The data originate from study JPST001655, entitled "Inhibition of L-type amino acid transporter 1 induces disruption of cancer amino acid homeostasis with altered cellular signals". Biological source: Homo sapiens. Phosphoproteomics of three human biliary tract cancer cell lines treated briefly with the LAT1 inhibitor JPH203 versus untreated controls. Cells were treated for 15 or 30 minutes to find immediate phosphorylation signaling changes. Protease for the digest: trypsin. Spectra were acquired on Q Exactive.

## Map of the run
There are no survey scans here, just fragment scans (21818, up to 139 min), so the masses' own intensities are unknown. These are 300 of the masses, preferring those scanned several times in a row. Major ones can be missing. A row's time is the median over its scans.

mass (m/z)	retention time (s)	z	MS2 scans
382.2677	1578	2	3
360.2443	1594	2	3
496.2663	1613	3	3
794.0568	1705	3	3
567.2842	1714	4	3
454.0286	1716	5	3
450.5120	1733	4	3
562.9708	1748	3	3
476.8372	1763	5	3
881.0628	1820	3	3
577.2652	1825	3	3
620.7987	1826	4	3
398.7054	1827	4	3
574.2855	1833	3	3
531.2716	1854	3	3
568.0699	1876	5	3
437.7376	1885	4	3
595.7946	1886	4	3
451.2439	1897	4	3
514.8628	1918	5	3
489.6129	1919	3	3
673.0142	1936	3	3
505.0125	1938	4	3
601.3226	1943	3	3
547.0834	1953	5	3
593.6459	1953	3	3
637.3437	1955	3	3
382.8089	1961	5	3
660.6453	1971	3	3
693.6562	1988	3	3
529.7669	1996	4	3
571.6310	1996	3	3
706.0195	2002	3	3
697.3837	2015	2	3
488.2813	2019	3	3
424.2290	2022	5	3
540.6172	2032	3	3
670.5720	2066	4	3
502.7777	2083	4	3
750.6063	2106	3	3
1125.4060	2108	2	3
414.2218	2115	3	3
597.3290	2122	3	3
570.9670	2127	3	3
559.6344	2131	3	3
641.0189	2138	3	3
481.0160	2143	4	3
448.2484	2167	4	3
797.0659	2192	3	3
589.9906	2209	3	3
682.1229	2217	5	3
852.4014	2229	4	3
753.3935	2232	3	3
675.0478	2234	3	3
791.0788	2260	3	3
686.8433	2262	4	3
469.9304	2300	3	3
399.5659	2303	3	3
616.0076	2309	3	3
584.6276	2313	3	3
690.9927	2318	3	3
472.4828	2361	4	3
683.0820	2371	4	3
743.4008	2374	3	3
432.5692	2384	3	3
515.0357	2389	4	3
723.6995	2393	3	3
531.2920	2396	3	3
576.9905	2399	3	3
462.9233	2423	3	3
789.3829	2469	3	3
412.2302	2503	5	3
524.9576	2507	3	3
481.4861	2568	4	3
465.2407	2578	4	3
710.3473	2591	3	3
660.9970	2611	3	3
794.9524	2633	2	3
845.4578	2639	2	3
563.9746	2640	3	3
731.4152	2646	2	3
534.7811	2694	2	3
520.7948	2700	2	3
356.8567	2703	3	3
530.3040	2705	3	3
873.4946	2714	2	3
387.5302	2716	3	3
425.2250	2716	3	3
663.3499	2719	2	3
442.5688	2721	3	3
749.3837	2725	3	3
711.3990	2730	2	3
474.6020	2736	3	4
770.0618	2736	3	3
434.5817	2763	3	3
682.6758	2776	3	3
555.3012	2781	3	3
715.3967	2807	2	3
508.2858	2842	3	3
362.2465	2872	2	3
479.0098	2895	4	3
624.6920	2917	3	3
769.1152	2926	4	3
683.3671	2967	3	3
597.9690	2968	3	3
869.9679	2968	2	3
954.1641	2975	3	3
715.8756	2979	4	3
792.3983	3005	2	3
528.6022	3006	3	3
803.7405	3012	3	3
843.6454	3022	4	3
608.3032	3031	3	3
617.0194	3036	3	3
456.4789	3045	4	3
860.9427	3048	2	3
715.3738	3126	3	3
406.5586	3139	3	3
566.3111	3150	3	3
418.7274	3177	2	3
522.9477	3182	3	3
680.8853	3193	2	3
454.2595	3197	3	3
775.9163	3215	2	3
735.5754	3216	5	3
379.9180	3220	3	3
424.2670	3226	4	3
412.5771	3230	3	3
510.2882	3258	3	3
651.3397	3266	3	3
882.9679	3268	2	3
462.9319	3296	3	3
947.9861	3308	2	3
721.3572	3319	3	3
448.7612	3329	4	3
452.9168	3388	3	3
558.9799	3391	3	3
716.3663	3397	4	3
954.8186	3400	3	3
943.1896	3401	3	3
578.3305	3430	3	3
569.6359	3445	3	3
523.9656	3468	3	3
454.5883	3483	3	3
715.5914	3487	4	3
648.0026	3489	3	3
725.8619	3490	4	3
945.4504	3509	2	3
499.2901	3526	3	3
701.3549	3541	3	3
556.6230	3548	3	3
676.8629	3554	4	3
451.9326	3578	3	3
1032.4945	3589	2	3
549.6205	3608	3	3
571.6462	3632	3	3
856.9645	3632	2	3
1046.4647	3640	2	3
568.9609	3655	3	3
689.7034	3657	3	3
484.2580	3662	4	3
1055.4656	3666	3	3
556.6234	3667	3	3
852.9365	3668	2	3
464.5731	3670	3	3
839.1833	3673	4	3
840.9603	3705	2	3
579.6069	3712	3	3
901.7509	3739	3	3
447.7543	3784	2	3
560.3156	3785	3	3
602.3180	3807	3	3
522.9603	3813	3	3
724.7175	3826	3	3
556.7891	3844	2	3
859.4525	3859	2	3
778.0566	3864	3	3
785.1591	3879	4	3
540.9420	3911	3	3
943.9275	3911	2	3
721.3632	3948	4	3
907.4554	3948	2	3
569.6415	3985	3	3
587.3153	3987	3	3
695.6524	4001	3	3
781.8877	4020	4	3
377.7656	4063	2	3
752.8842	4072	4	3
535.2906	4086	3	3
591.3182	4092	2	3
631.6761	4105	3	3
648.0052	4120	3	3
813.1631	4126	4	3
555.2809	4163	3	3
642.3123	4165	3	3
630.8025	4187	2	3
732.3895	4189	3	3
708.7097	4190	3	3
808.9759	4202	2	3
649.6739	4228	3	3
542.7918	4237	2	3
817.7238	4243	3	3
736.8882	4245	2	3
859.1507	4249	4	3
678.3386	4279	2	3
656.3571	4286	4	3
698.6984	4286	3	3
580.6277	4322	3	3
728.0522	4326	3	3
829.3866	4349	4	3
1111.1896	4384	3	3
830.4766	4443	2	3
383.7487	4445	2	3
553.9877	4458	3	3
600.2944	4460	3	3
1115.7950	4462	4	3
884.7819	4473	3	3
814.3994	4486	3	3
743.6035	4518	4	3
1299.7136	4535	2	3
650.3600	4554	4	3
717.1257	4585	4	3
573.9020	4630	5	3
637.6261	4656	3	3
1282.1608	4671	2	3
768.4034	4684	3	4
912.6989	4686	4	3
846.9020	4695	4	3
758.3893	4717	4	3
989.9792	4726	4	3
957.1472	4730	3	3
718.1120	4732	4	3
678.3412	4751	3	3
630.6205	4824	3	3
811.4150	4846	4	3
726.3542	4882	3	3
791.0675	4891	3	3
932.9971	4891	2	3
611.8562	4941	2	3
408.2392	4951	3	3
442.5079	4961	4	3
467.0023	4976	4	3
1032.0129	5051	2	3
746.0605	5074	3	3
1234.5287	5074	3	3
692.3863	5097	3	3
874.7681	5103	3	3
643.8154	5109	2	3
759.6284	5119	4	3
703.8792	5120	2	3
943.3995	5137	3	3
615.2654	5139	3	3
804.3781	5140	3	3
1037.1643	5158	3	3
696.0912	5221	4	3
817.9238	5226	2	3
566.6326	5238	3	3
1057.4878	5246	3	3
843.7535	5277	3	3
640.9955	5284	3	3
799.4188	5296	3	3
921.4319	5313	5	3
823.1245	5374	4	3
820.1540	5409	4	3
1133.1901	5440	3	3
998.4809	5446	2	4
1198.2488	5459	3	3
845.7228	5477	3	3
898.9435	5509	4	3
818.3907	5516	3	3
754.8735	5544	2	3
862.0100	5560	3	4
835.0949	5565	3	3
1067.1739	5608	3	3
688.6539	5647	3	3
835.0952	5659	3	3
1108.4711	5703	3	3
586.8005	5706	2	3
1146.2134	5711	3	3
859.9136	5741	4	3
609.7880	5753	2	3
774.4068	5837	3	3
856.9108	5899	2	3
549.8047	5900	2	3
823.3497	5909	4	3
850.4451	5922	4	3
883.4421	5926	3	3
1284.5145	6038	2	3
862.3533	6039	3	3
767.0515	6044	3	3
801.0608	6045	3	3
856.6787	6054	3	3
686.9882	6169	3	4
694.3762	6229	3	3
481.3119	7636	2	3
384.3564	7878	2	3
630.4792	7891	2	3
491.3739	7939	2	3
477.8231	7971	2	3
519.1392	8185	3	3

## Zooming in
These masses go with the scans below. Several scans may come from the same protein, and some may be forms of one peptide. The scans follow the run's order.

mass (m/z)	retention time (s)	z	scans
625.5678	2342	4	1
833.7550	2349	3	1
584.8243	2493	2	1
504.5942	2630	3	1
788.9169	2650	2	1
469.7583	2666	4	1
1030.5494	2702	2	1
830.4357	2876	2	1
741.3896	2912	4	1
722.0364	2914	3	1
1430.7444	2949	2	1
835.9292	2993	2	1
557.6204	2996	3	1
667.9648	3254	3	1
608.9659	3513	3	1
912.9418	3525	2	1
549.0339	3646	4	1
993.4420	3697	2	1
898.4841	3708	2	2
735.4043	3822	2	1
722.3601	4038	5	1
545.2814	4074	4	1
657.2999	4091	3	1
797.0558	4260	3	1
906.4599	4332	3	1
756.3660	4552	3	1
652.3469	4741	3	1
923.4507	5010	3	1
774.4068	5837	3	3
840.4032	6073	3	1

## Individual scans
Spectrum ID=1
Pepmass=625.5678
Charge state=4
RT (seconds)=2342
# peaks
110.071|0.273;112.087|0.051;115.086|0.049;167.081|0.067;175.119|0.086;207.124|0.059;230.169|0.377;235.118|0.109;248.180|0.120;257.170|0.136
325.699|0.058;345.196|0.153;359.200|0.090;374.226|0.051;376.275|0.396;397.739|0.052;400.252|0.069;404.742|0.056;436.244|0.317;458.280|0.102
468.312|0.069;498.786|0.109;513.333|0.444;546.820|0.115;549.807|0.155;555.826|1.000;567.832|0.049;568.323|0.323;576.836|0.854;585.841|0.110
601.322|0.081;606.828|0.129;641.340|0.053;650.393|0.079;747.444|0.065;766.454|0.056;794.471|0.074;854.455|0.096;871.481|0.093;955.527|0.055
Proposed sequence: [TMT6plex]-VRPSSDLNNSTGQS[Phospho]PHHK[TMT6plex] (45%); [TMT6plex]-VRPSSDLNNS[Phospho]TGQSPHHK[TMT6plex] (35%); [TMT6plex]-VRPSSDLNNST[Phospho]GQSPHHK[TMT6plex] (5%)
These differ only in where the modification sits.
Protein: MAP/microtubule affinity-regulating kinase 3 (MARK3, P27448)
Ion assignments (first sequence): y2 at 513.333 | y1 at 376.275 | cleaved tag at 230.169 | b6^2 at 436.244 | immonium H at 110.071 | b8^2 at 549.807 | y2^2 at 257.170 | b9^2 at 606.828 | b6-17 at 854.455 | b6 at 871.481 | y3 at 650.393 | b2-17 at 468.312 | y4 at 747.444 | y3^2 at 325.699 | b10-18^2 at 641.340 | y4^2 at 374.226 | immonium R-17 at 112.087

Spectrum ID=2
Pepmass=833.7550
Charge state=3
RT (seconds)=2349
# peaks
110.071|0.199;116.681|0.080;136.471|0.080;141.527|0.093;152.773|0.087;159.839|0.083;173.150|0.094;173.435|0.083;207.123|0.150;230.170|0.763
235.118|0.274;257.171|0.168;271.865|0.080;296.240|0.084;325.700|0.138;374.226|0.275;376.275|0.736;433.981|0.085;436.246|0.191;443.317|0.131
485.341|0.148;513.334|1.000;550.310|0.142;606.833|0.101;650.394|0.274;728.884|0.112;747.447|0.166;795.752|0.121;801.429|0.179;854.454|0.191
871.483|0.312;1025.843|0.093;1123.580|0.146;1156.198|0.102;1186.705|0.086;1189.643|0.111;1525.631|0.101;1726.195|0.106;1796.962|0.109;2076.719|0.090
Proposed sequence: [TMT6plex]-VRPSSDLNNSTGQS[Phospho]PHHK[TMT6plex] (60%); [TMT6plex]-VRPSSDLNNST[Phospho]GQSPHHK[TMT6plex] (15%); [TMT6plex]-VRPSSDLNNS[Phospho]TGQSPHHK[TMT6plex] (10%)
These differ only in where the modification sits.
Protein: MAP/microtubule affinity-regulating kinase 3 (MARK3, P27448)
Ion assignments (first sequence): y2 at 513.334 | cleaved tag at 230.170 | y1 at 376.275 | b6 at 871.483 | y4^2 at 374.226 | int PH at 235.118 | y3 at 650.394 | immonium H at 110.071 | b6^2 at 436.246 | b6-17 at 854.454 | y2^2 at 257.171 | y4 at 747.447 | int PH-28 at 207.123 | b2 at 485.341 | y3^2 at 325.700 | b9^2 at 606.833

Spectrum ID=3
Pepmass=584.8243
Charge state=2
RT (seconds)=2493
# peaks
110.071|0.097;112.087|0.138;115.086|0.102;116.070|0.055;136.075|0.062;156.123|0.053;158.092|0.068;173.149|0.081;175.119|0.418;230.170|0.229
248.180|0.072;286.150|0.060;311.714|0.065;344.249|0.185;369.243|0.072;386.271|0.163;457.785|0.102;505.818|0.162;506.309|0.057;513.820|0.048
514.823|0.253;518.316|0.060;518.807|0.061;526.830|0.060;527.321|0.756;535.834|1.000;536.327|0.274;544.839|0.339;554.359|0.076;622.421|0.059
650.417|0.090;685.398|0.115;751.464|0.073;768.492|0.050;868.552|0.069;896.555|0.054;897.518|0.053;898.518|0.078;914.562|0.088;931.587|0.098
Proposed sequence: [TMT6plex]-RVS[Phospho]LTQR (65%); [TMT6plex]-RVSLT[Phospho]QR (30%)
These differ only in where the modification sits.
Protein: Protein phosphatase 1 regulatory subunit 16A (PPP1R16A, Q96I34)
Ion assignments (first sequence): precursor-98^2 at 535.834 | y1 at 175.119 | cleaved tag at 230.170 | b1 at 386.271 | immonium R-17 at 112.087 | y6-98 at 685.398 | b3-98 at 554.359 | y1-17 at 158.092 | y2-17 at 286.150 | b6-98 at 896.555 | b5-98 at 768.492

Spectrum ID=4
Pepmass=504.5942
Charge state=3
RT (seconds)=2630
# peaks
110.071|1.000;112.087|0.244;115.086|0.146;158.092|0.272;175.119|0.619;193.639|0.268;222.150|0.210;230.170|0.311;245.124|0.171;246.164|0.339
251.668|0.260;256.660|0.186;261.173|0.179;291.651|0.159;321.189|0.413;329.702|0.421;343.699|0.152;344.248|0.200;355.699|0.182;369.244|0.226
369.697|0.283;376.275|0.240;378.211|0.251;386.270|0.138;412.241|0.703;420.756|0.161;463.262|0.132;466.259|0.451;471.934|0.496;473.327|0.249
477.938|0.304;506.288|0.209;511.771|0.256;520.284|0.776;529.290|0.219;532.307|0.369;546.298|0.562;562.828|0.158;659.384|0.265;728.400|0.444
Proposed sequence: [TMT6plex]-RYHS[Phospho]LGNISR (99%)
Protein: Dystrophia myotonica WD repeat-containing protein (DMWD, Q09019)
Ion assignments: immonium H at 110.071 | b7-98^2 at 520.284 | y1 at 175.119 | y5 at 546.298 | precursor-98^3 at 471.934 | y7-98 at 728.400 | y6-18^2 at 321.189 | b2-17 at 532.307 | cleaved tag at 230.170 | y1-17 at 158.092 | b1^2 at 193.639 | y6 at 659.384 | b4-98^2 at 378.211 | immonium R-17 at 112.087 | y2-17 at 245.124 | b3^2 at 343.699 | b1 at 386.270 | b6-98^2 at 463.262

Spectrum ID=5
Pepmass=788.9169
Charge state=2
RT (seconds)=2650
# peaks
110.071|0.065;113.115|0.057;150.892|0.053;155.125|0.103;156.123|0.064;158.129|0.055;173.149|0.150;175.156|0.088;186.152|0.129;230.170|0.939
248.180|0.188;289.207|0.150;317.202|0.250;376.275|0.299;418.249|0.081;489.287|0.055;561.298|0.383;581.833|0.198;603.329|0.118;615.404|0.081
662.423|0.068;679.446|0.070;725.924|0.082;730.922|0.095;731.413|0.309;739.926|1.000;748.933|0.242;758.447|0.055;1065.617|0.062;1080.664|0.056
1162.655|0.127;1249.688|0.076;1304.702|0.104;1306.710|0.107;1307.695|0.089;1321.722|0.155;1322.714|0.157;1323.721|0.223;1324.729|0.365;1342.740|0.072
Proposed sequence: [TMT6plex]-STANQS[Phospho]FRK[TMT6plex] (99%)
Protein: Rho-associated protein kinase 1 (ROCK1, Q13464)
Ion assignments: precursor-98^2 at 739.926 | cleaved tag at 230.170 | y1 at 376.275 | b1 at 317.202 | y8-98^2 at 581.833 | a1 at 289.207 | y8-98 at 1162.655 | b4 at 603.329 | b2 at 418.249 | y3 at 679.446 | y3-17 at 662.423 | b3 at 489.287

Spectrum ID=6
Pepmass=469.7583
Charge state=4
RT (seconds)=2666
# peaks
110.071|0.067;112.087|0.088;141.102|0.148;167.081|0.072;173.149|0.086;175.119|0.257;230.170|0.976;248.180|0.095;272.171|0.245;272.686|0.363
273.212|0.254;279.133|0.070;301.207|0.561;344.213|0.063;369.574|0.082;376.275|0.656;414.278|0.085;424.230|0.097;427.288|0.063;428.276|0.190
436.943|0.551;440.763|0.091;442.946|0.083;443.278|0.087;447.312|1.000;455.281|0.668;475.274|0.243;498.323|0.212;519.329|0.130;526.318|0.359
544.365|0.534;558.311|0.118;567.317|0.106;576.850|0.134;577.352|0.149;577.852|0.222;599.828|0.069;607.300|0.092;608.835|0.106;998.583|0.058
Proposed sequence: [TMT6plex]-APGAPTRS[Phospho]PSTPAK[TMT6plex] (95%)
Protein: Myb-binding protein 1A (MYBBP1A, Q9BQG0)
Ion assignments: y2 at 447.312 | cleaved tag at 230.170 | b3 at 455.281 | y1 at 376.275 | b1 at 301.207 | y3 at 544.365 | y3^2 at 272.686 | b4 at 526.318 | a1 at 273.212 | b8-98^2 at 475.274 | a4 at 498.323 | b10-98^2 at 567.317 | b10-18^2 at 607.300 | b7^2 at 440.763 | immonium R-17 at 112.087 | a3 at 427.288

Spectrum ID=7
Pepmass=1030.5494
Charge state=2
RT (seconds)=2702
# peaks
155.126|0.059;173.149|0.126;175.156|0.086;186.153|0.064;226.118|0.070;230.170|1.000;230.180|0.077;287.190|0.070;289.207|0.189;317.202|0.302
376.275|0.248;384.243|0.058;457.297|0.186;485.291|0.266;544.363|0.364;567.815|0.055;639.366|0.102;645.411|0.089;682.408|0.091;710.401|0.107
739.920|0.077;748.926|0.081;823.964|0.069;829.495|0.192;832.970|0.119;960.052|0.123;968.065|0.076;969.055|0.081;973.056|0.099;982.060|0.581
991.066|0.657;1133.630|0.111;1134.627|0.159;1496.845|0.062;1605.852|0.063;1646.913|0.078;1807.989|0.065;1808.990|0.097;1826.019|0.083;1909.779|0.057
Against scan 6, the neutral mass is about 184.08 Da heavier. The peaks in common include that scan's y1 and y3. Moved by the same mass: scan 6's b1 to 485.291 (b3 here), b3 to 639.366 (b5 here), b4 to 710.401 (b6 here).
Proposed sequence: [TMT6plex]-SPAPGAPTRS[Phospho]PSTPAK[TMT6plex] (90%); [TMT6plex]-SPAPGAPT[Phospho]RSPSTPAK[TMT6plex] (10%)
These differ only in where the modification sits.
Protein: Myb-binding protein 1A (MYBBP1A, Q9BQG0)
Ion assignments (first sequence): cleaved tag at 230.170 | y3 at 544.363 | b1 at 317.202 | b3 at 485.291 | y1 at 376.275 | y6 at 829.495 | a1 at 289.207 | a3 at 457.297 | b10-98 at 1133.630 | b6 at 710.401 | b5 at 639.366 | a6 at 682.408 | y4 at 645.411 | int APG at 226.118

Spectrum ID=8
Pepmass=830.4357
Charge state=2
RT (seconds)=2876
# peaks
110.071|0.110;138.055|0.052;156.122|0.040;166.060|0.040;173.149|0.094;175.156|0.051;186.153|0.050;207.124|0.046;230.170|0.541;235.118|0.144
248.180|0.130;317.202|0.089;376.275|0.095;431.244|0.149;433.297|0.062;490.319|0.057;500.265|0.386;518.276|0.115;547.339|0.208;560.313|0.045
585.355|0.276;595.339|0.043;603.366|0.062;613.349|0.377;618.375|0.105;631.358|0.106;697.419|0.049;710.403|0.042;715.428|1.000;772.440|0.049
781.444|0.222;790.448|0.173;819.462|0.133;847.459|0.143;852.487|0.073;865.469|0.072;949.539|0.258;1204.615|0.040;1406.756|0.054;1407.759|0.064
Proposed sequence: [TMT6plex]-SNS[Phospho]LPHPAGGGK[TMT6plex] (99%)
Protein: Dystrophia myotonica WD repeat-containing protein (DMWD, Q09019)
Ion assignments: y6 at 715.428 | cleaved tag at 230.170 | b3-98 at 500.265 | b4-98 at 613.349 | y8 at 949.539 | precursor-98^2 at 781.444 | y4 at 547.339 | b2 at 431.244 | int PH at 235.118 | b6-98 at 847.459 | immonium H at 110.071 | y5 at 618.375 | y1 at 376.275 | b1 at 317.202 | y7 at 852.487 | y2 at 433.297 | y3 at 490.319 | int PH-28 at 207.124 | b5-98 at 710.403

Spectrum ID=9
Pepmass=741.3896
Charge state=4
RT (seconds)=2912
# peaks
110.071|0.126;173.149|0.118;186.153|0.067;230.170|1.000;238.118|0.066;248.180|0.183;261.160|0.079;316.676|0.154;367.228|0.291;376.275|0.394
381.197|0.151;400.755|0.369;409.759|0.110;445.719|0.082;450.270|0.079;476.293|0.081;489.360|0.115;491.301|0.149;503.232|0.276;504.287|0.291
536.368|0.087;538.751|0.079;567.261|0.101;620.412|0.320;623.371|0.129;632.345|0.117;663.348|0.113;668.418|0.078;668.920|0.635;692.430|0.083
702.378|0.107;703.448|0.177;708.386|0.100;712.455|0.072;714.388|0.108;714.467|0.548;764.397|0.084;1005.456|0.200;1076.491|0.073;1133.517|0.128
Proposed sequence: [TMT6plex]-HHQEEDAGPTQPS[Phospho]PAK[TMT6plex]PQLK[TMT6plex] (80%); [TMT6plex]-HHQEEDAGPT[Phospho]QPSPAK[TMT6plex]PQLK[TMT6plex] (15%)
These differ only in where the modification sits.
Protein: INO80 complex subunit B (INO80B, Q9C086)
Ion assignments (first sequence): cleaved tag at 230.170 | y4 at 714.467 | y1 at 376.275 | y7^2 at 620.412 | b2 at 504.287 | b1 at 367.228 | b6^2 at 503.232 | b6 at 1005.456 | y9-98^2 at 703.448 | b3^2 at 316.676 | b4^2 at 381.197 | b8 at 1133.517 | immonium H at 110.071 | b3 at 632.345 | y2 at 489.360 | b8^2 at 567.261 | y5^2 at 536.368 | b5^2 at 445.719 | a2 at 476.293 | b7^2 at 538.751 | b7 at 1076.491

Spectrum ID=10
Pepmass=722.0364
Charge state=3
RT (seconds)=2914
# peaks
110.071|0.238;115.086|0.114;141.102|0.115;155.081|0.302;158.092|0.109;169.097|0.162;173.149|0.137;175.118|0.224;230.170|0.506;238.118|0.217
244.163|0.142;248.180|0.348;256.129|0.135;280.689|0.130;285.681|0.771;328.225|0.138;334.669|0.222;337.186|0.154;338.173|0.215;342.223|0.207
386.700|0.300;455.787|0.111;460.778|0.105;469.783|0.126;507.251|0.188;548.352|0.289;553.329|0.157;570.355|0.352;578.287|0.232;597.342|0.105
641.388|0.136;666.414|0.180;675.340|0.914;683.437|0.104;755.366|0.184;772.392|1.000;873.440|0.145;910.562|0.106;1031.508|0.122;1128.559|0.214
Proposed sequence: [TMT6plex]-TRT[Phospho]LPGTPGTTPPAASSSR (90%); [TMT6plex]-T[Phospho]RTLPGTPGTTPPAASSSR (5%)
These differ only in where the modification sits.
Protein: Dystrophia myotonica WD repeat-containing protein (DMWD, Q09019)
Ion assignments (first sequence): y8 at 772.392 | y7 at 675.340 | b3-98^2 at 285.681 | cleaved tag at 230.170 | b3-98 at 570.355 | int PG at 155.081 | y8^2 at 386.700 | y6 at 578.287 | y1 at 175.118 | b3^2 at 334.669 | int PGT-18 at 238.118 | y7^2 at 338.173 | y12 at 1128.559 | b4-98^2 at 342.223 | y5 at 507.251 | y8-17 at 755.366 | int PA at 169.097 | int PPAA at 337.186 | y9 at 873.440 | b2^2 at 244.163 | int PGT at 256.129 | b7-98^2 at 469.783 | y11 at 1031.508 | int PA-28 at 141.102 | y1-17 at 158.092 | b10-98^2 at 597.342 | b4-98 at 683.437

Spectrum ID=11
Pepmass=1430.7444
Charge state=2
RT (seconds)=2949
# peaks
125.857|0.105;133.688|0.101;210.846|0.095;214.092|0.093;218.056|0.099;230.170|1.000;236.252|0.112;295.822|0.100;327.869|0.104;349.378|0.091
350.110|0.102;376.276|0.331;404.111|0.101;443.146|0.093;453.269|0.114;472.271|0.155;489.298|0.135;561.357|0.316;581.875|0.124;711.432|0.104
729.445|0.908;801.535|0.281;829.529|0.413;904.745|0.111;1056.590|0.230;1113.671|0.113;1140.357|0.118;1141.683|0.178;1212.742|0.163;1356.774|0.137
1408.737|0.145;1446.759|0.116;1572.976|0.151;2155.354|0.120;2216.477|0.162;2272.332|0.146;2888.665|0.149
Proposed sequence: [TMT6plex]-NQK[TMT6plex]PSQVN[Deamidated]GAPGS[Phospho]PTEPAGQK[TMT6plex] (50%); [TMT6plex]-NQK[TMT6plex]PSQVNGAPGS[Phospho]PTEPAGQK[TMT6plex] isolated at M+1 (35%)
Deamidation and a 13C precursor both add about 1 Da.
Protein: Myb-binding protein 1A (MYBBP1A, Q9BQG0)
Ion assignments (first sequence): cleaved tag at 230.170 | y5 at 729.445 | b3 at 829.529 | y1 at 376.276 | y3 at 561.357 | a3 at 801.535 | y8 at 1056.590 | b6 at 1141.683 | b2 at 472.271 | a6 at 1113.671

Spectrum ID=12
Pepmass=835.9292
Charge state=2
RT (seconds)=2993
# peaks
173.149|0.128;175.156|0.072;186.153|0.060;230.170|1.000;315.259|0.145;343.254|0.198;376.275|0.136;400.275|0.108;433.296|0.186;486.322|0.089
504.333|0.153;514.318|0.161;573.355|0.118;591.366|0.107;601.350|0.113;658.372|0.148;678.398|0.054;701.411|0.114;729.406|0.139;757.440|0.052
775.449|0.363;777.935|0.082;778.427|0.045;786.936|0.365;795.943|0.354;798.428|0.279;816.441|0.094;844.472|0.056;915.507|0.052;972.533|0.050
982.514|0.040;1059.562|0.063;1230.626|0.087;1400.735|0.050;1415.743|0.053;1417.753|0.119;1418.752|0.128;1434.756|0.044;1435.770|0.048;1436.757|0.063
Proposed sequence: [TMT6plex]-LGNSGAS[Phospho]PSSAGK[TMT6plex] (98%)
Protein: MAX gene-associated protein (MGA, Q8IWI9)
Ion assignments: cleaved tag at 230.170 | precursor-98^2 at 786.936 | y6 at 775.449 | b7-98 at 798.428 | b1 at 343.254 | y2 at 433.296 | b3 at 514.318 | y3 at 504.333 | b5 at 658.372 | a1 at 315.259 | b6 at 729.406 | y1 at 376.275 | y4-18 at 573.355 | a6 at 701.411 | b4 at 601.350 | b2 at 400.275 | y4 at 591.366 | a3 at 486.322 | y12-98 at 1230.626 | y10-98 at 1059.562 | y7-98 at 844.472 | y5 at 678.398 | y6-18 at 757.440 | y8-98 at 915.507 | y9-98 at 972.533 | b9-98 at 982.514

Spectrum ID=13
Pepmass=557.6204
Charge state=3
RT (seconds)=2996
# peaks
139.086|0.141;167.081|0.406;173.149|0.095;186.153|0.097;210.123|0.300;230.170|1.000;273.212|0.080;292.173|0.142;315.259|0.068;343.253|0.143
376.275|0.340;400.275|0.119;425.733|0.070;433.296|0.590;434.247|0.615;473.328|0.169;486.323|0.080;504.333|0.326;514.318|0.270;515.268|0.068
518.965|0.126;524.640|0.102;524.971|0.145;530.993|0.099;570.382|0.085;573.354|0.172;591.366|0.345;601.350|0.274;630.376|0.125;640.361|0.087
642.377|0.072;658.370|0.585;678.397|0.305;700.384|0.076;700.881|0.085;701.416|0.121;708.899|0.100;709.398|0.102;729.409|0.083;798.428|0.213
The same neutral mass as scan 12, in a different charge state and at about the same time. Shared peaks include scan 12's b4, b5, b6, y1, y2, y3, y4 and y5.
Proposed sequence: [TMT6plex]-LGNSGAS[Phospho]PSSAGK[TMT6plex] (98%)
Protein: MAX gene-associated protein (MGA, Q8IWI9)
Ion assignments: cleaved tag at 230.170 | y2 at 433.296 | b5 at 658.370 | y4 at 591.366 | y1 at 376.275 | y3 at 504.333 | y5 at 678.397 | b4 at 601.350 | b3 at 514.318 | b7-98 at 798.428 | y4-18 at 573.354 | b1 at 343.253 | a5 at 630.376 | a6 at 701.416 | b2 at 400.275 | b5-18 at 640.361 | b6 at 729.409 | a3 at 486.323 | a1 at 315.259

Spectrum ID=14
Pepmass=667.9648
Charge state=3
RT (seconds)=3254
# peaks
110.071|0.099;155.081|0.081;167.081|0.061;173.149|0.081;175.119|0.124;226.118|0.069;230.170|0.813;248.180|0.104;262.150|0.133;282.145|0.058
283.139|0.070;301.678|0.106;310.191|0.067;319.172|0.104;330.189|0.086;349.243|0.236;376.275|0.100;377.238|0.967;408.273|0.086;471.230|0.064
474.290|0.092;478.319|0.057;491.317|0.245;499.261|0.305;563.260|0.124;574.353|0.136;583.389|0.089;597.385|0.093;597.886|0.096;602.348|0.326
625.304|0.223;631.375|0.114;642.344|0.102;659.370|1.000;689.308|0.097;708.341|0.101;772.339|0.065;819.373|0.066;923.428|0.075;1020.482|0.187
Proposed sequence: [TMT6plex]-FPQGPPSQM[Oxidation]GS[Phospho]PM[Oxidation]GSR (95%)
Protein: Paraspeckle component 1 (PSPC1, Q8WXF1)
Ion assignments: b4 at 659.370 | b1 at 377.238 | cleaved tag at 230.170 | b3 at 602.348 | y5-64 at 499.261 | a1 at 349.243 | a3 at 574.353 | y2 at 262.150 | y1 at 175.119 | y5 at 563.260 | a4 at 631.375 | y3 at 319.172 | b4-17 at 642.344 | y7-98 at 689.308 | b2 at 474.290 | int GP at 155.081 | int PQG at 283.139 | int PQ at 226.118 | int PPS at 282.145

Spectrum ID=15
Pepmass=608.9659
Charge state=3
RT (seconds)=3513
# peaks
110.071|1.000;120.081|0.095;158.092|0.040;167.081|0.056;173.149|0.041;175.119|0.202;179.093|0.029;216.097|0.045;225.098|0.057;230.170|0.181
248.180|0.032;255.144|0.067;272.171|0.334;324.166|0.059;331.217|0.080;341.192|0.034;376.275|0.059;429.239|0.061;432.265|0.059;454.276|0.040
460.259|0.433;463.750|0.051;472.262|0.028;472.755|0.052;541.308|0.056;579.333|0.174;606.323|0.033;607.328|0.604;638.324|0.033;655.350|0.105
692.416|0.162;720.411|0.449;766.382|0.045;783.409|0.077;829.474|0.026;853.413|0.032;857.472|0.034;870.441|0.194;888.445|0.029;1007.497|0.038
Proposed sequence: [TMT6plex]-TEFLHSQNSLS[Phospho]PR (98%)
Protein: Signal-induced proliferation-associated protein 1 (SIPA1, Q96FS4)
Ion assignments: immonium H at 110.071 | b3 at 607.328 | b4 at 720.411 | b2 at 460.259 | y2 at 272.171 | y1 at 175.119 | y8-98 at 870.441 | cleaved tag at 230.170 | a3 at 579.333 | a4 at 692.416 | y6-98 at 655.350 | immonium F at 120.081 | b1 at 331.217 | y7-98 at 783.409 | y2-17 at 255.144 | b5^2 at 429.239 | a2 at 432.265 | int HS at 225.098 | y5-98 at 541.308 | b6^2 at 472.755 | b6-18^2 at 463.750 | int SQ at 216.097 | y4-98 at 454.276 | y1-17 at 158.092 | y9-98 at 1007.497 | b5 at 857.472 | y3-98 at 341.192 | a5 at 829.474

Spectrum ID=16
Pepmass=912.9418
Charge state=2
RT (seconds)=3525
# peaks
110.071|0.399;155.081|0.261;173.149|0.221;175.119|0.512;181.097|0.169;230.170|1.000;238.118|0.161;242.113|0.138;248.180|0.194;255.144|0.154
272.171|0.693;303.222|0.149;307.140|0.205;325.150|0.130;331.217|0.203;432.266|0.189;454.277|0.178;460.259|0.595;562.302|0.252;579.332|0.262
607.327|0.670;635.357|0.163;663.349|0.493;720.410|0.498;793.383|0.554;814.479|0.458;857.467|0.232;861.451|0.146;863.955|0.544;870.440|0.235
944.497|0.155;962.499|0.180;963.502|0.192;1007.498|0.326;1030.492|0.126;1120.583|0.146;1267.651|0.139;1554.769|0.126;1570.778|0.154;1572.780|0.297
Same neutral mass as scan 15, in a different charge state and at about the same time. Recurring here: scan 15's b1, b2, b3, b4, b5, y1 and y2.
Proposed sequence: [TMT6plex]-TEFLHSQNSLS[Phospho]PR (95%)
Protein: Signal-induced proliferation-associated protein 1 (SIPA1, Q96FS4)
Ion assignments: cleaved tag at 230.170 | y2 at 272.171 | b3 at 607.327 | b2 at 460.259 | precursor-98^2 at 863.955 | y1 at 175.119 | b4 at 720.410 | immonium H at 110.071 | y9-98 at 1007.498 | a3 at 579.332 | y8-98 at 870.440 | b5 at 857.467 | b1 at 331.217 | a2 at 432.266 | y4-98 at 454.277 | b6 at 944.497 | y2-17 at 255.144 | a1 at 303.222 | y10-98 at 1120.583 | y11-98 at 1267.651

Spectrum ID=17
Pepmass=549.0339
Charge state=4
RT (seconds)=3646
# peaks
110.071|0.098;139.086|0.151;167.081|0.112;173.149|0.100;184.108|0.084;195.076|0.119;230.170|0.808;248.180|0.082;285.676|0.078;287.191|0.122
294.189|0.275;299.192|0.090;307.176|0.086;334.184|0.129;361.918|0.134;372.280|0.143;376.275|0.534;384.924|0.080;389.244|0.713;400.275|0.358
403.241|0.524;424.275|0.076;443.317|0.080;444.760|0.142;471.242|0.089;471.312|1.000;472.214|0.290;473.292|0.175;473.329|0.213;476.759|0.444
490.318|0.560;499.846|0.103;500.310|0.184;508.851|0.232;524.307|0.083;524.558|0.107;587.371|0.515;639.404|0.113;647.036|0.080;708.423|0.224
Proposed sequence: [TMT6plex]-GIAPAS[Phospho]PM[Oxidation]LGNASNPNK[TMT6plex] (99%)
Protein: MAP/microtubule affinity-regulating kinase 3 (MARK3, P27448)
Ion assignments: b3 at 471.312 | cleaved tag at 230.170 | y2 at 490.318 | y1 at 376.275 | y3 at 587.371 | b2 at 400.275 | y3^2 at 294.189 | b6-98 at 708.423 | y2-17 at 473.292 | a2 at 372.280 | b1 at 287.191 | b5 at 639.404 | a3 at 443.317 | y3-17^2 at 285.676

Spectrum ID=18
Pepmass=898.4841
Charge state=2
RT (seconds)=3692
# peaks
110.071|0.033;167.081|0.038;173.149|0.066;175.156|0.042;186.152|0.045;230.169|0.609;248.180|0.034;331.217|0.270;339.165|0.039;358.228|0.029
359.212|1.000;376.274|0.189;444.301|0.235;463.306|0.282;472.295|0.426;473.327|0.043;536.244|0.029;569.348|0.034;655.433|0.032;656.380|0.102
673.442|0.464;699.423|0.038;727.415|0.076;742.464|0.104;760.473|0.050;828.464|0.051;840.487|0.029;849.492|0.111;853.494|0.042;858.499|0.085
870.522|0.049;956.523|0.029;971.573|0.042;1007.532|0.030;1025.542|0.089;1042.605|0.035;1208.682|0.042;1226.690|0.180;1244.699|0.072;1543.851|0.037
Proposed sequence: [TMT6plex]-EIPSATQS[Phospho]PISK[TMT6plex] (99%)
Protein: Myb-binding protein 1A (MYBBP1A, Q9BQG0)
Ion assignments: b1 at 359.212 | cleaved tag at 230.169 | y4 at 673.442 | b2 at 472.295 | y2 at 463.306 | a1 at 331.217 | a2 at 444.301 | y1 at 376.274 | y10-98 at 1226.690 | precursor-98^2 at 849.492 | y5-98 at 742.464 | b4 at 656.380 | b8-98 at 1025.542 | b5 at 727.415 | b6 at 828.464 | y6-98 at 870.522 | y7-98 at 971.573 | a5 at 699.423 | y8-98 at 1042.605 | b3 at 569.348 | y4-18 at 655.433 | b7 at 956.523

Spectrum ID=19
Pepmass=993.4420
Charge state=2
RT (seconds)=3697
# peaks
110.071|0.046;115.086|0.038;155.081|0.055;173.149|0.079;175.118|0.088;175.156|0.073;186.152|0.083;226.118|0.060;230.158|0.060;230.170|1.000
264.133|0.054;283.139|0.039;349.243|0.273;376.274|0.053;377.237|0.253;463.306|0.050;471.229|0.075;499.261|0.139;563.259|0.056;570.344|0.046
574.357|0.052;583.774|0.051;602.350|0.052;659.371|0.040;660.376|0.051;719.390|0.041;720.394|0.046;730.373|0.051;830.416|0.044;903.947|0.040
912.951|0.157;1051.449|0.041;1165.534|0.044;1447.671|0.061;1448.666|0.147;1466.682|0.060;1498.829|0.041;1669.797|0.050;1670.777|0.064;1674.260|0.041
Compared with scan 14, this peptide measures about 16.00 Da lighter. The peaks in common include scan 14's b1, b3, b4, y1 and y5.
Proposed sequence: [TMT6plex]-FPQGPPSQMGS[Phospho]PM[Oxidation]GSR (70%); [TMT6plex]-FPQGPPS[Phospho]QMGSPM[Oxidation]GSR (20%)
These differ only in where the modification sits.
Protein: Paraspeckle component 1 (PSPC1, Q8WXF1)
Ion assignments (first sequence): cleaved tag at 230.170 | a1 at 349.243 | b1 at 377.237 | y5-64 at 499.261 | y1 at 175.118 | y5 at 563.259 | a3 at 574.357 | b3 at 602.350 | b4 at 659.371 | int PQG at 283.139

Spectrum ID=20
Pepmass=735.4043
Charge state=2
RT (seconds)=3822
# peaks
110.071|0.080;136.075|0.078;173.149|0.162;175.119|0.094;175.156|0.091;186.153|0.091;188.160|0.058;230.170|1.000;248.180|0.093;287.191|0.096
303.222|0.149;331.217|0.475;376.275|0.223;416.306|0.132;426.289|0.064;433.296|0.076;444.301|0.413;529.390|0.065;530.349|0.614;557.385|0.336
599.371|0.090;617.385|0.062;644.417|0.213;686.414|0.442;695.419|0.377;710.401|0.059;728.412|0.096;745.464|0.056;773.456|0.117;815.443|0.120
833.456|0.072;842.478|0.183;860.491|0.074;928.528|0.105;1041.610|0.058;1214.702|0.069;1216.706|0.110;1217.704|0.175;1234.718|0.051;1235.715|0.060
Proposed sequence: [TMT6plex]-TLLSES[Phospho]PGK[TMT6plex] (99%)
Protein: Endoribonuclease Dicer (DICER1, Q9UPY3)
Ion assignments: cleaved tag at 230.170 | y3 at 530.349 | b1 at 331.217 | precursor-98^2 at 686.414 | b2 at 444.301 | b3 at 557.385 | y1 at 376.275 | b4 at 644.417 | b6-98 at 842.478 | a1 at 303.222 | a2 at 416.306 | y6-98 at 815.443 | b5 at 773.456 | y7-98 at 928.528 | y5-98 at 728.412 | y4-98 at 599.371 | y2 at 433.296 | a3 at 529.390 | b2-18 at 426.289 | y8-98 at 1041.610 | a5 at 745.464

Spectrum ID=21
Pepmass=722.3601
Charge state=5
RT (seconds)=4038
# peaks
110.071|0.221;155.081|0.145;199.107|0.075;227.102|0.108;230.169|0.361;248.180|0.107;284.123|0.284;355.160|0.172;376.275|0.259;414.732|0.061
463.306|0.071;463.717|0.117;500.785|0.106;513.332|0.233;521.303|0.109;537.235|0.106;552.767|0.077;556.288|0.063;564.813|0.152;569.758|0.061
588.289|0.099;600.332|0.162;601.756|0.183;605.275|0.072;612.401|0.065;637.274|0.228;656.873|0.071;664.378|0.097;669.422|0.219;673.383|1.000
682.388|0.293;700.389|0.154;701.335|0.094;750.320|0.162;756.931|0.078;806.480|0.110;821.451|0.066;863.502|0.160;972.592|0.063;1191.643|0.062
Proposed sequence: [TMT6plex]-RGSTS[Phospho]GAM[Oxidation]EAPEPGEALELSLAGAHGHGVHK[TMT6plex] (40%); [TMT6plex]-RGS[Phospho]TSGAM[Oxidation]EAPEPGEALELSLAGAHGHGVHK[TMT6plex] (30%); [TMT6plex]-RGST[Phospho]SGAM[Oxidation]EAPEPGEALELSLAGAHGHGVHK[TMT6plex] (25%)
These differ only in where the modification sits.
Protein: INO80 complex subunit B (INO80B, Q9C086)
Ion assignments (first sequence): cleaved tag at 230.169 | int EPG at 284.123 | y1 at 376.275 | y2 at 513.332 | b10^2 at 637.274 | immonium H at 110.071 | y4 at 669.422 | b9^2 at 601.756 | int PGEA at 355.160 | b12^2 at 750.320 | y10^2 at 600.332 | y6 at 863.502 | y12^2 at 700.389 | y9^2 at 564.813 | int PG at 155.081 | b7^2 at 463.717 | y5 at 806.480 | int PE at 227.102 | b8^2 at 537.235 | y7^2 at 500.785 | b10-98^2 at 588.289 | b12-98^2 at 701.335 | y13^2 at 756.931 | b9-98^2 at 552.767 | int PE-28 at 199.107 | y11^2 at 656.873 | y14^2 at 821.451 | y3 at 612.401 | b7-98^2 at 414.732

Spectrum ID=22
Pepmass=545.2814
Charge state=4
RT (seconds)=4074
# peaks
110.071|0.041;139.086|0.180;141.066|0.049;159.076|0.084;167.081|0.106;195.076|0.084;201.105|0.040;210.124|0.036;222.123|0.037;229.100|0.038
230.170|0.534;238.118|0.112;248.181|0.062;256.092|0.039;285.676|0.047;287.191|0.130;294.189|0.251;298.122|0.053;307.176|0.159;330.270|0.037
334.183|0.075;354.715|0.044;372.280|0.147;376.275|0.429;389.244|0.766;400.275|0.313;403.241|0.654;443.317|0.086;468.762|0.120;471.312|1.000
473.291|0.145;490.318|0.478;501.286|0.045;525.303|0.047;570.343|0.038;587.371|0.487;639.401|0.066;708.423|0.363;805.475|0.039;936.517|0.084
Proposed sequence: [TMT6plex]-GIAPAS[Phospho]PMLGNASNPNK[TMT6plex] isolated at M+1 (95%)
Protein: MAP/microtubule affinity-regulating kinase 3 (MARK3, P27448)
Ion assignments: b3 at 471.312 | cleaved tag at 230.170 | y3 at 587.371 | y2 at 490.318 | y1 at 376.275 | b6-98 at 708.423 | b2 at 400.275 | y3^2 at 294.189 | a2 at 372.280 | y2-17 at 473.291 | b1 at 287.191 | a3 at 443.317 | int AS at 159.076 | b8-98 at 936.517 | b5 at 639.401 | int AS-18 at 141.066 | y3-17^2 at 285.676 | int PM-28 at 201.105 | b7-98 at 805.475 | y3-17 at 570.343 | int PM at 229.100

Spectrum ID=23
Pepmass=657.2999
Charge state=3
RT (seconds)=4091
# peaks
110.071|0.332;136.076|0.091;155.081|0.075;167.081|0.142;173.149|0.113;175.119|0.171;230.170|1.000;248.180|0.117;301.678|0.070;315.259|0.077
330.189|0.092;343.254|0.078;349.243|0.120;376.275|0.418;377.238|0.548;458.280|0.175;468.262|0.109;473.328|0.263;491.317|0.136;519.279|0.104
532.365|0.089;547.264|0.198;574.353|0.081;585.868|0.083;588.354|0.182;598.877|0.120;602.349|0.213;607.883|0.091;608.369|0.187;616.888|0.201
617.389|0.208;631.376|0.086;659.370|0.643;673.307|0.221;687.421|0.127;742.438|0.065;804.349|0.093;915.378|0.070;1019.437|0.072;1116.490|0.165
Against scan 14, this peptide measures about 31.99 Da lighter. The peaks in common include scan 14's b1, b3, b4 and y1.
Proposed sequence: [TMT6plex]-FPQGPPSQMGS[Phospho]PMGSR (98%)
Protein: Paraspeckle component 1 (PSPC1, Q8WXF1)
Ion assignments: cleaved tag at 230.170 | b4 at 659.370 | b1 at 377.238 | y7-98 at 673.307 | b3 at 602.349 | y5 at 547.264 | y1 at 175.119 | y11-98 at 1116.490 | a1 at 349.243 | y8-98 at 804.349 | a4 at 631.376 | a3 at 574.353 | y10-98 at 1019.437

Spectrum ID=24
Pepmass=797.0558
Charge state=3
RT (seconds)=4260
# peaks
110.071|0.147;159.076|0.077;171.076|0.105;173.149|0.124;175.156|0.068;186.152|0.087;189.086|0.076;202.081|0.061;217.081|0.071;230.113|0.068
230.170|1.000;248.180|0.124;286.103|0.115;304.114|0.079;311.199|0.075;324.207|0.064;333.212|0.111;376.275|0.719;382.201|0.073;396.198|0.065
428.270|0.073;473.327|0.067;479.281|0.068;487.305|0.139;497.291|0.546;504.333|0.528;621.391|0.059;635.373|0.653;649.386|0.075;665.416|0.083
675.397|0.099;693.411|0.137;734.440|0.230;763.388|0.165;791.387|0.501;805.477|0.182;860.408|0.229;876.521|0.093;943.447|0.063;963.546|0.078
Proposed sequence: [TMT6plex]-PTS[Phospho]PVSTDSNMSAAVMQK[TMT6plex] (98%)
Protein: Roundabout homolog 1 (ROBO1, Q9Y6N7)
Ion assignments: cleaved tag at 230.170 | y1 at 376.275 | y3 at 635.373 | b3-98 at 497.291 | y2 at 504.333 | b5 at 791.387 | y4 at 734.440 | b6-18 at 860.408 | y5 at 805.477 | a5 at 763.388 | y2-17 at 487.305 | b5-98 at 693.411 | int STD-18 at 286.103 | int ST-18 at 171.076 | y6 at 876.521 | int STD at 304.114 | y7 at 963.546 | int SA at 159.076 | int ST at 189.086 | b2 at 428.270 | int TD at 217.081 | int SAA at 230.113 | int SN at 202.081

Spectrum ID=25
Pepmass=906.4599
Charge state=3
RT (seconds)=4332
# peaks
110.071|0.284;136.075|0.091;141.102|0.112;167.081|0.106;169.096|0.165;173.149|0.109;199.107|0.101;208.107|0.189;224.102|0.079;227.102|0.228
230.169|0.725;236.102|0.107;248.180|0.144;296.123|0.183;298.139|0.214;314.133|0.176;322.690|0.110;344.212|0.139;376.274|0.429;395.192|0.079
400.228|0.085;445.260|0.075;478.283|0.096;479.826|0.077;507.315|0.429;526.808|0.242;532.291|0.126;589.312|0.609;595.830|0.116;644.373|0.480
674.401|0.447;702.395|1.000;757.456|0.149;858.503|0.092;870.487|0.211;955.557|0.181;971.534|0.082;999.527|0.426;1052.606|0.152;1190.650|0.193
Proposed sequence: [TMT6plex]-NTSGLPAEPESVSS[Phospho]PPTLHMK[TMT6plex] (75%); [TMT6plex]-NTSGLPAEPESVS[Phospho]SPPTLHMK[TMT6plex] (10%); [TMT6plex]-NTSGLPAEPES[Phospho]VSSPPTLHMK[TMT6plex] (10%)
These differ only in where the modification sits.
Protein: MAX gene-associated protein (MGA, Q8IWI9)
Ion assignments (first sequence): b5 at 702.395 | cleaved tag at 230.169 | b4 at 589.312 | y3 at 644.373 | a5 at 674.401 | y1 at 376.274 | y2 at 507.315 | b8 at 999.527 | immonium H at 110.071 | y7^2 at 526.808 | int EP at 227.102 | int PAE at 298.139 | b7 at 870.487 | int PES-18 at 296.123 | y6 at 955.557 | int PES at 314.133 | int PA at 169.096 | y7 at 1052.606 | y4 at 757.456 | b1 at 344.212 | b3 at 532.291 | int PA-28 at 141.102 | y3^2 at 322.690 | int PT at 199.107 | y6^2 at 478.283 | y5 at 858.503 | a8 at 971.534 | int PAEP at 395.192 | b2 at 445.260

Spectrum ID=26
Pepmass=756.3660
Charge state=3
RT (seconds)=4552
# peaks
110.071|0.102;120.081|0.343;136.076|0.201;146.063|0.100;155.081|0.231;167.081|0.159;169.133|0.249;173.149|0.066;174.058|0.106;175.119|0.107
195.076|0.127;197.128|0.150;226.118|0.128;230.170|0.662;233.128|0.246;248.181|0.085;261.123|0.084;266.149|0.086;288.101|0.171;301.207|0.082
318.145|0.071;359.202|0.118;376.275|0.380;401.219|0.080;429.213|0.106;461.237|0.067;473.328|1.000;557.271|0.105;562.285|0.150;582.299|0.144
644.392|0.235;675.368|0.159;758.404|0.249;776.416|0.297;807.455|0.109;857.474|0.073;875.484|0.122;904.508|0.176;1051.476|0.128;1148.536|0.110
Proposed sequence: [Acetyl]-MNPVYS[Phospho]PVQPGAPYGNPK[TMT6plex] (80%); [Acetyl]-MNPVY[Phospho]SPVQPGAPYGNPK[TMT6plex] (10%)
These differ only in where the modification sits.
Protein: Protein FAM168A (FAM168A, Q92567)
Ion assignments (first sequence): y2 at 473.328 | cleaved tag at 230.170 | y1 at 376.275 | y4 at 644.392 | immonium Y at 136.076 | y6 at 904.508 | b2 at 288.101 | int PGA at 226.118 | y5 at 807.455 | b1 at 174.058 | a1 at 146.063 | int PYG at 318.145

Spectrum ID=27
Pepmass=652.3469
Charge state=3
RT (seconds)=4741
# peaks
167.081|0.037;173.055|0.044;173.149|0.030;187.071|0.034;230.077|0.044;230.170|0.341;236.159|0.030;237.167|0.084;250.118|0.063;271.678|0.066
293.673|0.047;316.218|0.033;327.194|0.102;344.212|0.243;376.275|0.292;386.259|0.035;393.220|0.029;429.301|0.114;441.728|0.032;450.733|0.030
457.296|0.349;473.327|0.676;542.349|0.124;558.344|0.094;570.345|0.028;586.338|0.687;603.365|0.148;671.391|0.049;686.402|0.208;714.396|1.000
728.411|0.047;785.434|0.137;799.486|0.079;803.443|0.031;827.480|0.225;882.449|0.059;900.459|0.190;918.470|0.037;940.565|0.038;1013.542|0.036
Proposed sequence: [TMT6plex]-NLTLQLEQES[Phospho]NK[TMT6plex] (90%)
Protein: Rho-associated protein kinase 1 (ROCK1, Q13464)
Ion assignments: b2 at 457.296 | cleaved tag at 230.170 | y1 at 376.275 | b1 at 344.212 | a2 at 429.301 | b3 at 558.344 | b5 at 799.486 | a1 at 316.218

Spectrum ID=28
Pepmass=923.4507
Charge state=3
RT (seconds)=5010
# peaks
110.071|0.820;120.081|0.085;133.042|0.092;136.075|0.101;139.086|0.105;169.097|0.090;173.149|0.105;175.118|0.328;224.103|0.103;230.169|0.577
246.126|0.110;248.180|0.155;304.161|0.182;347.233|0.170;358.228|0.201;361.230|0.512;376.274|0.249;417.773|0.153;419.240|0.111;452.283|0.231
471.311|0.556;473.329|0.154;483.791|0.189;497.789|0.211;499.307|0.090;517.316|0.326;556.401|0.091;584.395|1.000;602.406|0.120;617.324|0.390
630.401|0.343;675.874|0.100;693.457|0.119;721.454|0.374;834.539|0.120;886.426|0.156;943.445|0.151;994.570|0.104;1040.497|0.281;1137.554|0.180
Proposed sequence: [TMT6plex]-QLLHLC[Carbamidomethyl]LQDGGS[Phospho]PPGPGDLAEER (99%)
Protein: Signal-induced proliferation-associated protein 1 (SIPA1, Q96FS4)
Ion assignments: b3 at 584.395 | immonium H at 110.071 | cleaved tag at 230.169 | b2 at 471.311 | b4^2 at 361.230 | y5 at 617.324 | b4 at 721.454 | y1 at 175.118 | y10 at 1040.497 | b6^2 at 497.789 | b1 at 358.228 | y2 at 304.161 | y11 at 1137.554 | y8 at 886.426 | b5^2 at 417.773 | y9 at 943.445 | b5 at 834.539 | a4 at 693.457 | b6 at 994.570 | b9^2 at 675.874 | immonium C(cam) at 133.042 | a3 at 556.401

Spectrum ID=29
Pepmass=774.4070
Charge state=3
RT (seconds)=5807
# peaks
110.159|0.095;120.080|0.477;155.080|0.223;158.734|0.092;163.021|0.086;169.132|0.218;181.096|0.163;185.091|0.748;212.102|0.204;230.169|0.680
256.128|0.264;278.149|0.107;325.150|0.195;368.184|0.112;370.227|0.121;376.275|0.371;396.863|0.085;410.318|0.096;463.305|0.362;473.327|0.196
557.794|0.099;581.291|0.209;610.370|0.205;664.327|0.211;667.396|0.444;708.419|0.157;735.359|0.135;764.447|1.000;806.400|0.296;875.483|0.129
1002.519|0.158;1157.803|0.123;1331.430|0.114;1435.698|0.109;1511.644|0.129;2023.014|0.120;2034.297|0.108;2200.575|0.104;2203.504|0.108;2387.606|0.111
Proposed sequence: [Acetyl]-AAASVT[Phospho]PPGSLELLQPGFSK[TMT6plex] (60%); [Acetyl]-AAAS[Phospho]VTPPGSLELLQPGFSK[TMT6plex] (20%); [Acetyl]-AAASVTPPGS[Phospho]LELLQPGFSK[TMT6plex] (10%)
These differ only in where the modification sits.
Protein: TNF receptor-associated factor 2 (TRAF2, Q12933)
Ion assignments (first sequence): y5 at 764.447 | b2 at 185.091 | cleaved tag at 230.169 | immonium F at 120.080 | y4 at 667.396 | y1 at 376.275 | y2 at 463.305 | b3 at 256.128 | int PG at 155.080 | int PPGSLE at 581.291 | y3 at 610.370 | b4-18 at 325.150 | y6-17 at 875.483

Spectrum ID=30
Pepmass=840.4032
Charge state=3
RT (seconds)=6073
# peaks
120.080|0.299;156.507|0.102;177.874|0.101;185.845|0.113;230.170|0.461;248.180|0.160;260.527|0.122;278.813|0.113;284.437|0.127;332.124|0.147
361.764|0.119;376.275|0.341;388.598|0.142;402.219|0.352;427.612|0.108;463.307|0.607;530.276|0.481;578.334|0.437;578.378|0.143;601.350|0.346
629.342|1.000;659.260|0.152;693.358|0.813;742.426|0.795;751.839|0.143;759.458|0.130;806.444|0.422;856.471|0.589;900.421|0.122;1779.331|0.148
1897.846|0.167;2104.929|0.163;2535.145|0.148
Proposed sequence: [TMT6plex]-GDQVLNFS[Phospho]DAEDLIDDSK[TMT6plex] (99%)
Protein: Microspherule protein 1 (MCRS1, Q96EZ8)
Ion assignments: b4 at 629.342 | y4 at 693.358 | b5 at 742.426 | y2 at 463.307 | b6 at 856.471 | b3 at 530.276 | cleaved tag at 230.170 | y3 at 578.334 | y5 at 806.444 | b2 at 402.219 | a4 at 601.350 | y1 at 376.275 | immonium F at 120.080

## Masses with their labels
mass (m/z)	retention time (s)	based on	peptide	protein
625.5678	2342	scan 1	[TMT6plex]-VRPSSDLNNSTGQS[Phospho]PHHK[TMT6plex] (site uncertain)	MARK3
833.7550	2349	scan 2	[TMT6plex]-VRPSSDLNNSTGQS[Phospho]PHHK[TMT6plex] (site uncertain)	MARK3
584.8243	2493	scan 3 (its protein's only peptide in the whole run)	[TMT6plex]-RVS[Phospho]LTQR (site uncertain)	PPP1R16A (rests on one peptide)
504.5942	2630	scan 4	[TMT6plex]-RYHS[Phospho]LGNISR	DMWD
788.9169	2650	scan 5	[TMT6plex]-STANQS[Phospho]FRK[TMT6plex]	ROCK1
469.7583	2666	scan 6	[TMT6plex]-APGAPTRS[Phospho]PSTPAK[TMT6plex]	MYBBP1A
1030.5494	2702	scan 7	[TMT6plex]-SPAPGAPTRS[Phospho]PSTPAK[TMT6plex] (site uncertain)	MYBBP1A
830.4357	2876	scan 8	[TMT6plex]-SNS[Phospho]LPHPAGGGK[TMT6plex]	DMWD
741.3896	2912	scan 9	[TMT6plex]-HHQEEDAGPTQPS[Phospho]PAK[TMT6plex]PQLK[TMT6plex] (site uncertain)	INO80B
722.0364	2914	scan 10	[TMT6plex]-TRT[Phospho]LPGTPGTTPPAASSSR (site uncertain)	DMWD
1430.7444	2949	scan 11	[TMT6plex]-NQK[TMT6plex]PSQVN[Deamidated]GAPGS[Phospho]PTEPAGQK[TMT6plex] (uncertain)	MYBBP1A
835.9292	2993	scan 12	[TMT6plex]-LGNSGAS[Phospho]PSSAGK[TMT6plex]	MGA
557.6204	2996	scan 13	[TMT6plex]-LGNSGAS[Phospho]PSSAGK[TMT6plex]	MGA
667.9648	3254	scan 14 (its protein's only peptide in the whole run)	[TMT6plex]-FPQGPPSQM[Oxidation]GS[Phospho]PM[Oxidation]GSR	PSPC1 (rests on one peptide)
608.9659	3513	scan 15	[TMT6plex]-TEFLHSQNSLS[Phospho]PR	SIPA1
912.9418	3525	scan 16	[TMT6plex]-TEFLHSQNSLS[Phospho]PR	SIPA1
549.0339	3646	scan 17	[TMT6plex]-GIAPAS[Phospho]PM[Oxidation]LGNASNPNK[TMT6plex]	MARK3
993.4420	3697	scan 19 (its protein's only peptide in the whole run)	[TMT6plex]-FPQGPPSQMGS[Phospho]PM[Oxidation]GSR (site uncertain)	PSPC1 (rests on one peptide)
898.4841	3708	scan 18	[TMT6plex]-EIPSATQS[Phospho]PISK[TMT6plex]	MYBBP1A
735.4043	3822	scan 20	[TMT6plex]-TLLSES[Phospho]PGK[TMT6plex]	DICER1
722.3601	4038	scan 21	[TMT6plex]-RGSTS[Phospho]GAM[Oxidation]EAPEPGEALELSLAGAHGHGVHK[TMT6plex] (site uncertain)	INO80B
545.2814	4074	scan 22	[TMT6plex]-GIAPAS[Phospho]PMLGNASNPNK[TMT6plex] isolated at M+1	MARK3
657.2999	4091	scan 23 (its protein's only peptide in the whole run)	[TMT6plex]-FPQGPPSQMGS[Phospho]PMGSR	PSPC1 (rests on one peptide)
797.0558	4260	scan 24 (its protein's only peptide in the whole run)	[TMT6plex]-PTS[Phospho]PVSTDSNMSAAVMQK[TMT6plex]	ROBO1 (rests on one peptide)
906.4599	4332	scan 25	[TMT6plex]-NTSGLPAEPESVSS[Phospho]PPTLHMK[TMT6plex] (site uncertain)	MGA
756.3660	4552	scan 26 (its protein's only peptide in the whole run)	[Acetyl]-MNPVYS[Phospho]PVQPGAPYGNPK[TMT6plex] (site uncertain)	FAM168A (rests on one peptide)
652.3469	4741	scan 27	[TMT6plex]-NLTLQLEQES[Phospho]NK[TMT6plex]	ROCK1
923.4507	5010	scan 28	[TMT6plex]-QLLHLC[Carbamidomethyl]LQDGGS[Phospho]PPGPGDLAEER	SIPA1
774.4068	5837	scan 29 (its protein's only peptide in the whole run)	[Acetyl]-AAASVT[Phospho]PPGSLELLQPGFSK[TMT6plex] (site uncertain)	TRAF2 (rests on one peptide)
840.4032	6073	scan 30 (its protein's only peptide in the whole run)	[TMT6plex]-GDQVLNFS[Phospho]DAEDLIDDSK[TMT6plex]	MCRS1 (rests on one peptide)

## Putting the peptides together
- Scans 1, 2, 17 and 22: 2 peptides of MAP/microtubule affinity-regulating kinase 3 (MARK3, P27448). These scans cover residues 387-404 and 464-480 of its 753 residues.
- Scans 4, 8 and 10: 3 peptides of Dystrophia myotonica WD repeat-containing protein (DMWD, Q09019). These scans cover residues 459-477, 493-504 and 542-551 of its 674 residues.
- Scans 5 and 27: 2 peptides of Rho-associated protein kinase 1 (ROCK1, Q13464). These scans cover residues 771-782 and 1336-1344 of its 1354 residues.
- Scans 6, 7, 11 and 18: 4 peptides of Myb-binding protein 1A (MYBBP1A, Q9BQG0). These scans cover residues 1156-1167, 1232-1247 and 1255-1275 of its 1328 residues.
- Scans 9 and 21: 2 peptides of INO80 complex subunit B (INO80B, Q9C086). These scans cover residues 7-37 and 51-70 of its 356 residues.
- Scans 12, 13 and 25: 2 peptides of MAX gene-associated protein (MGA, Q8IWI9). These scans cover residues 2950-2970 and 3053-3065 of its 3065 residues.
- Scans 15, 16 and 28: 2 peptides of Signal-induced proliferation-associated protein 1 (SIPA1, Q96FS4). These scans cover residues 806-841 of its 1042 residues.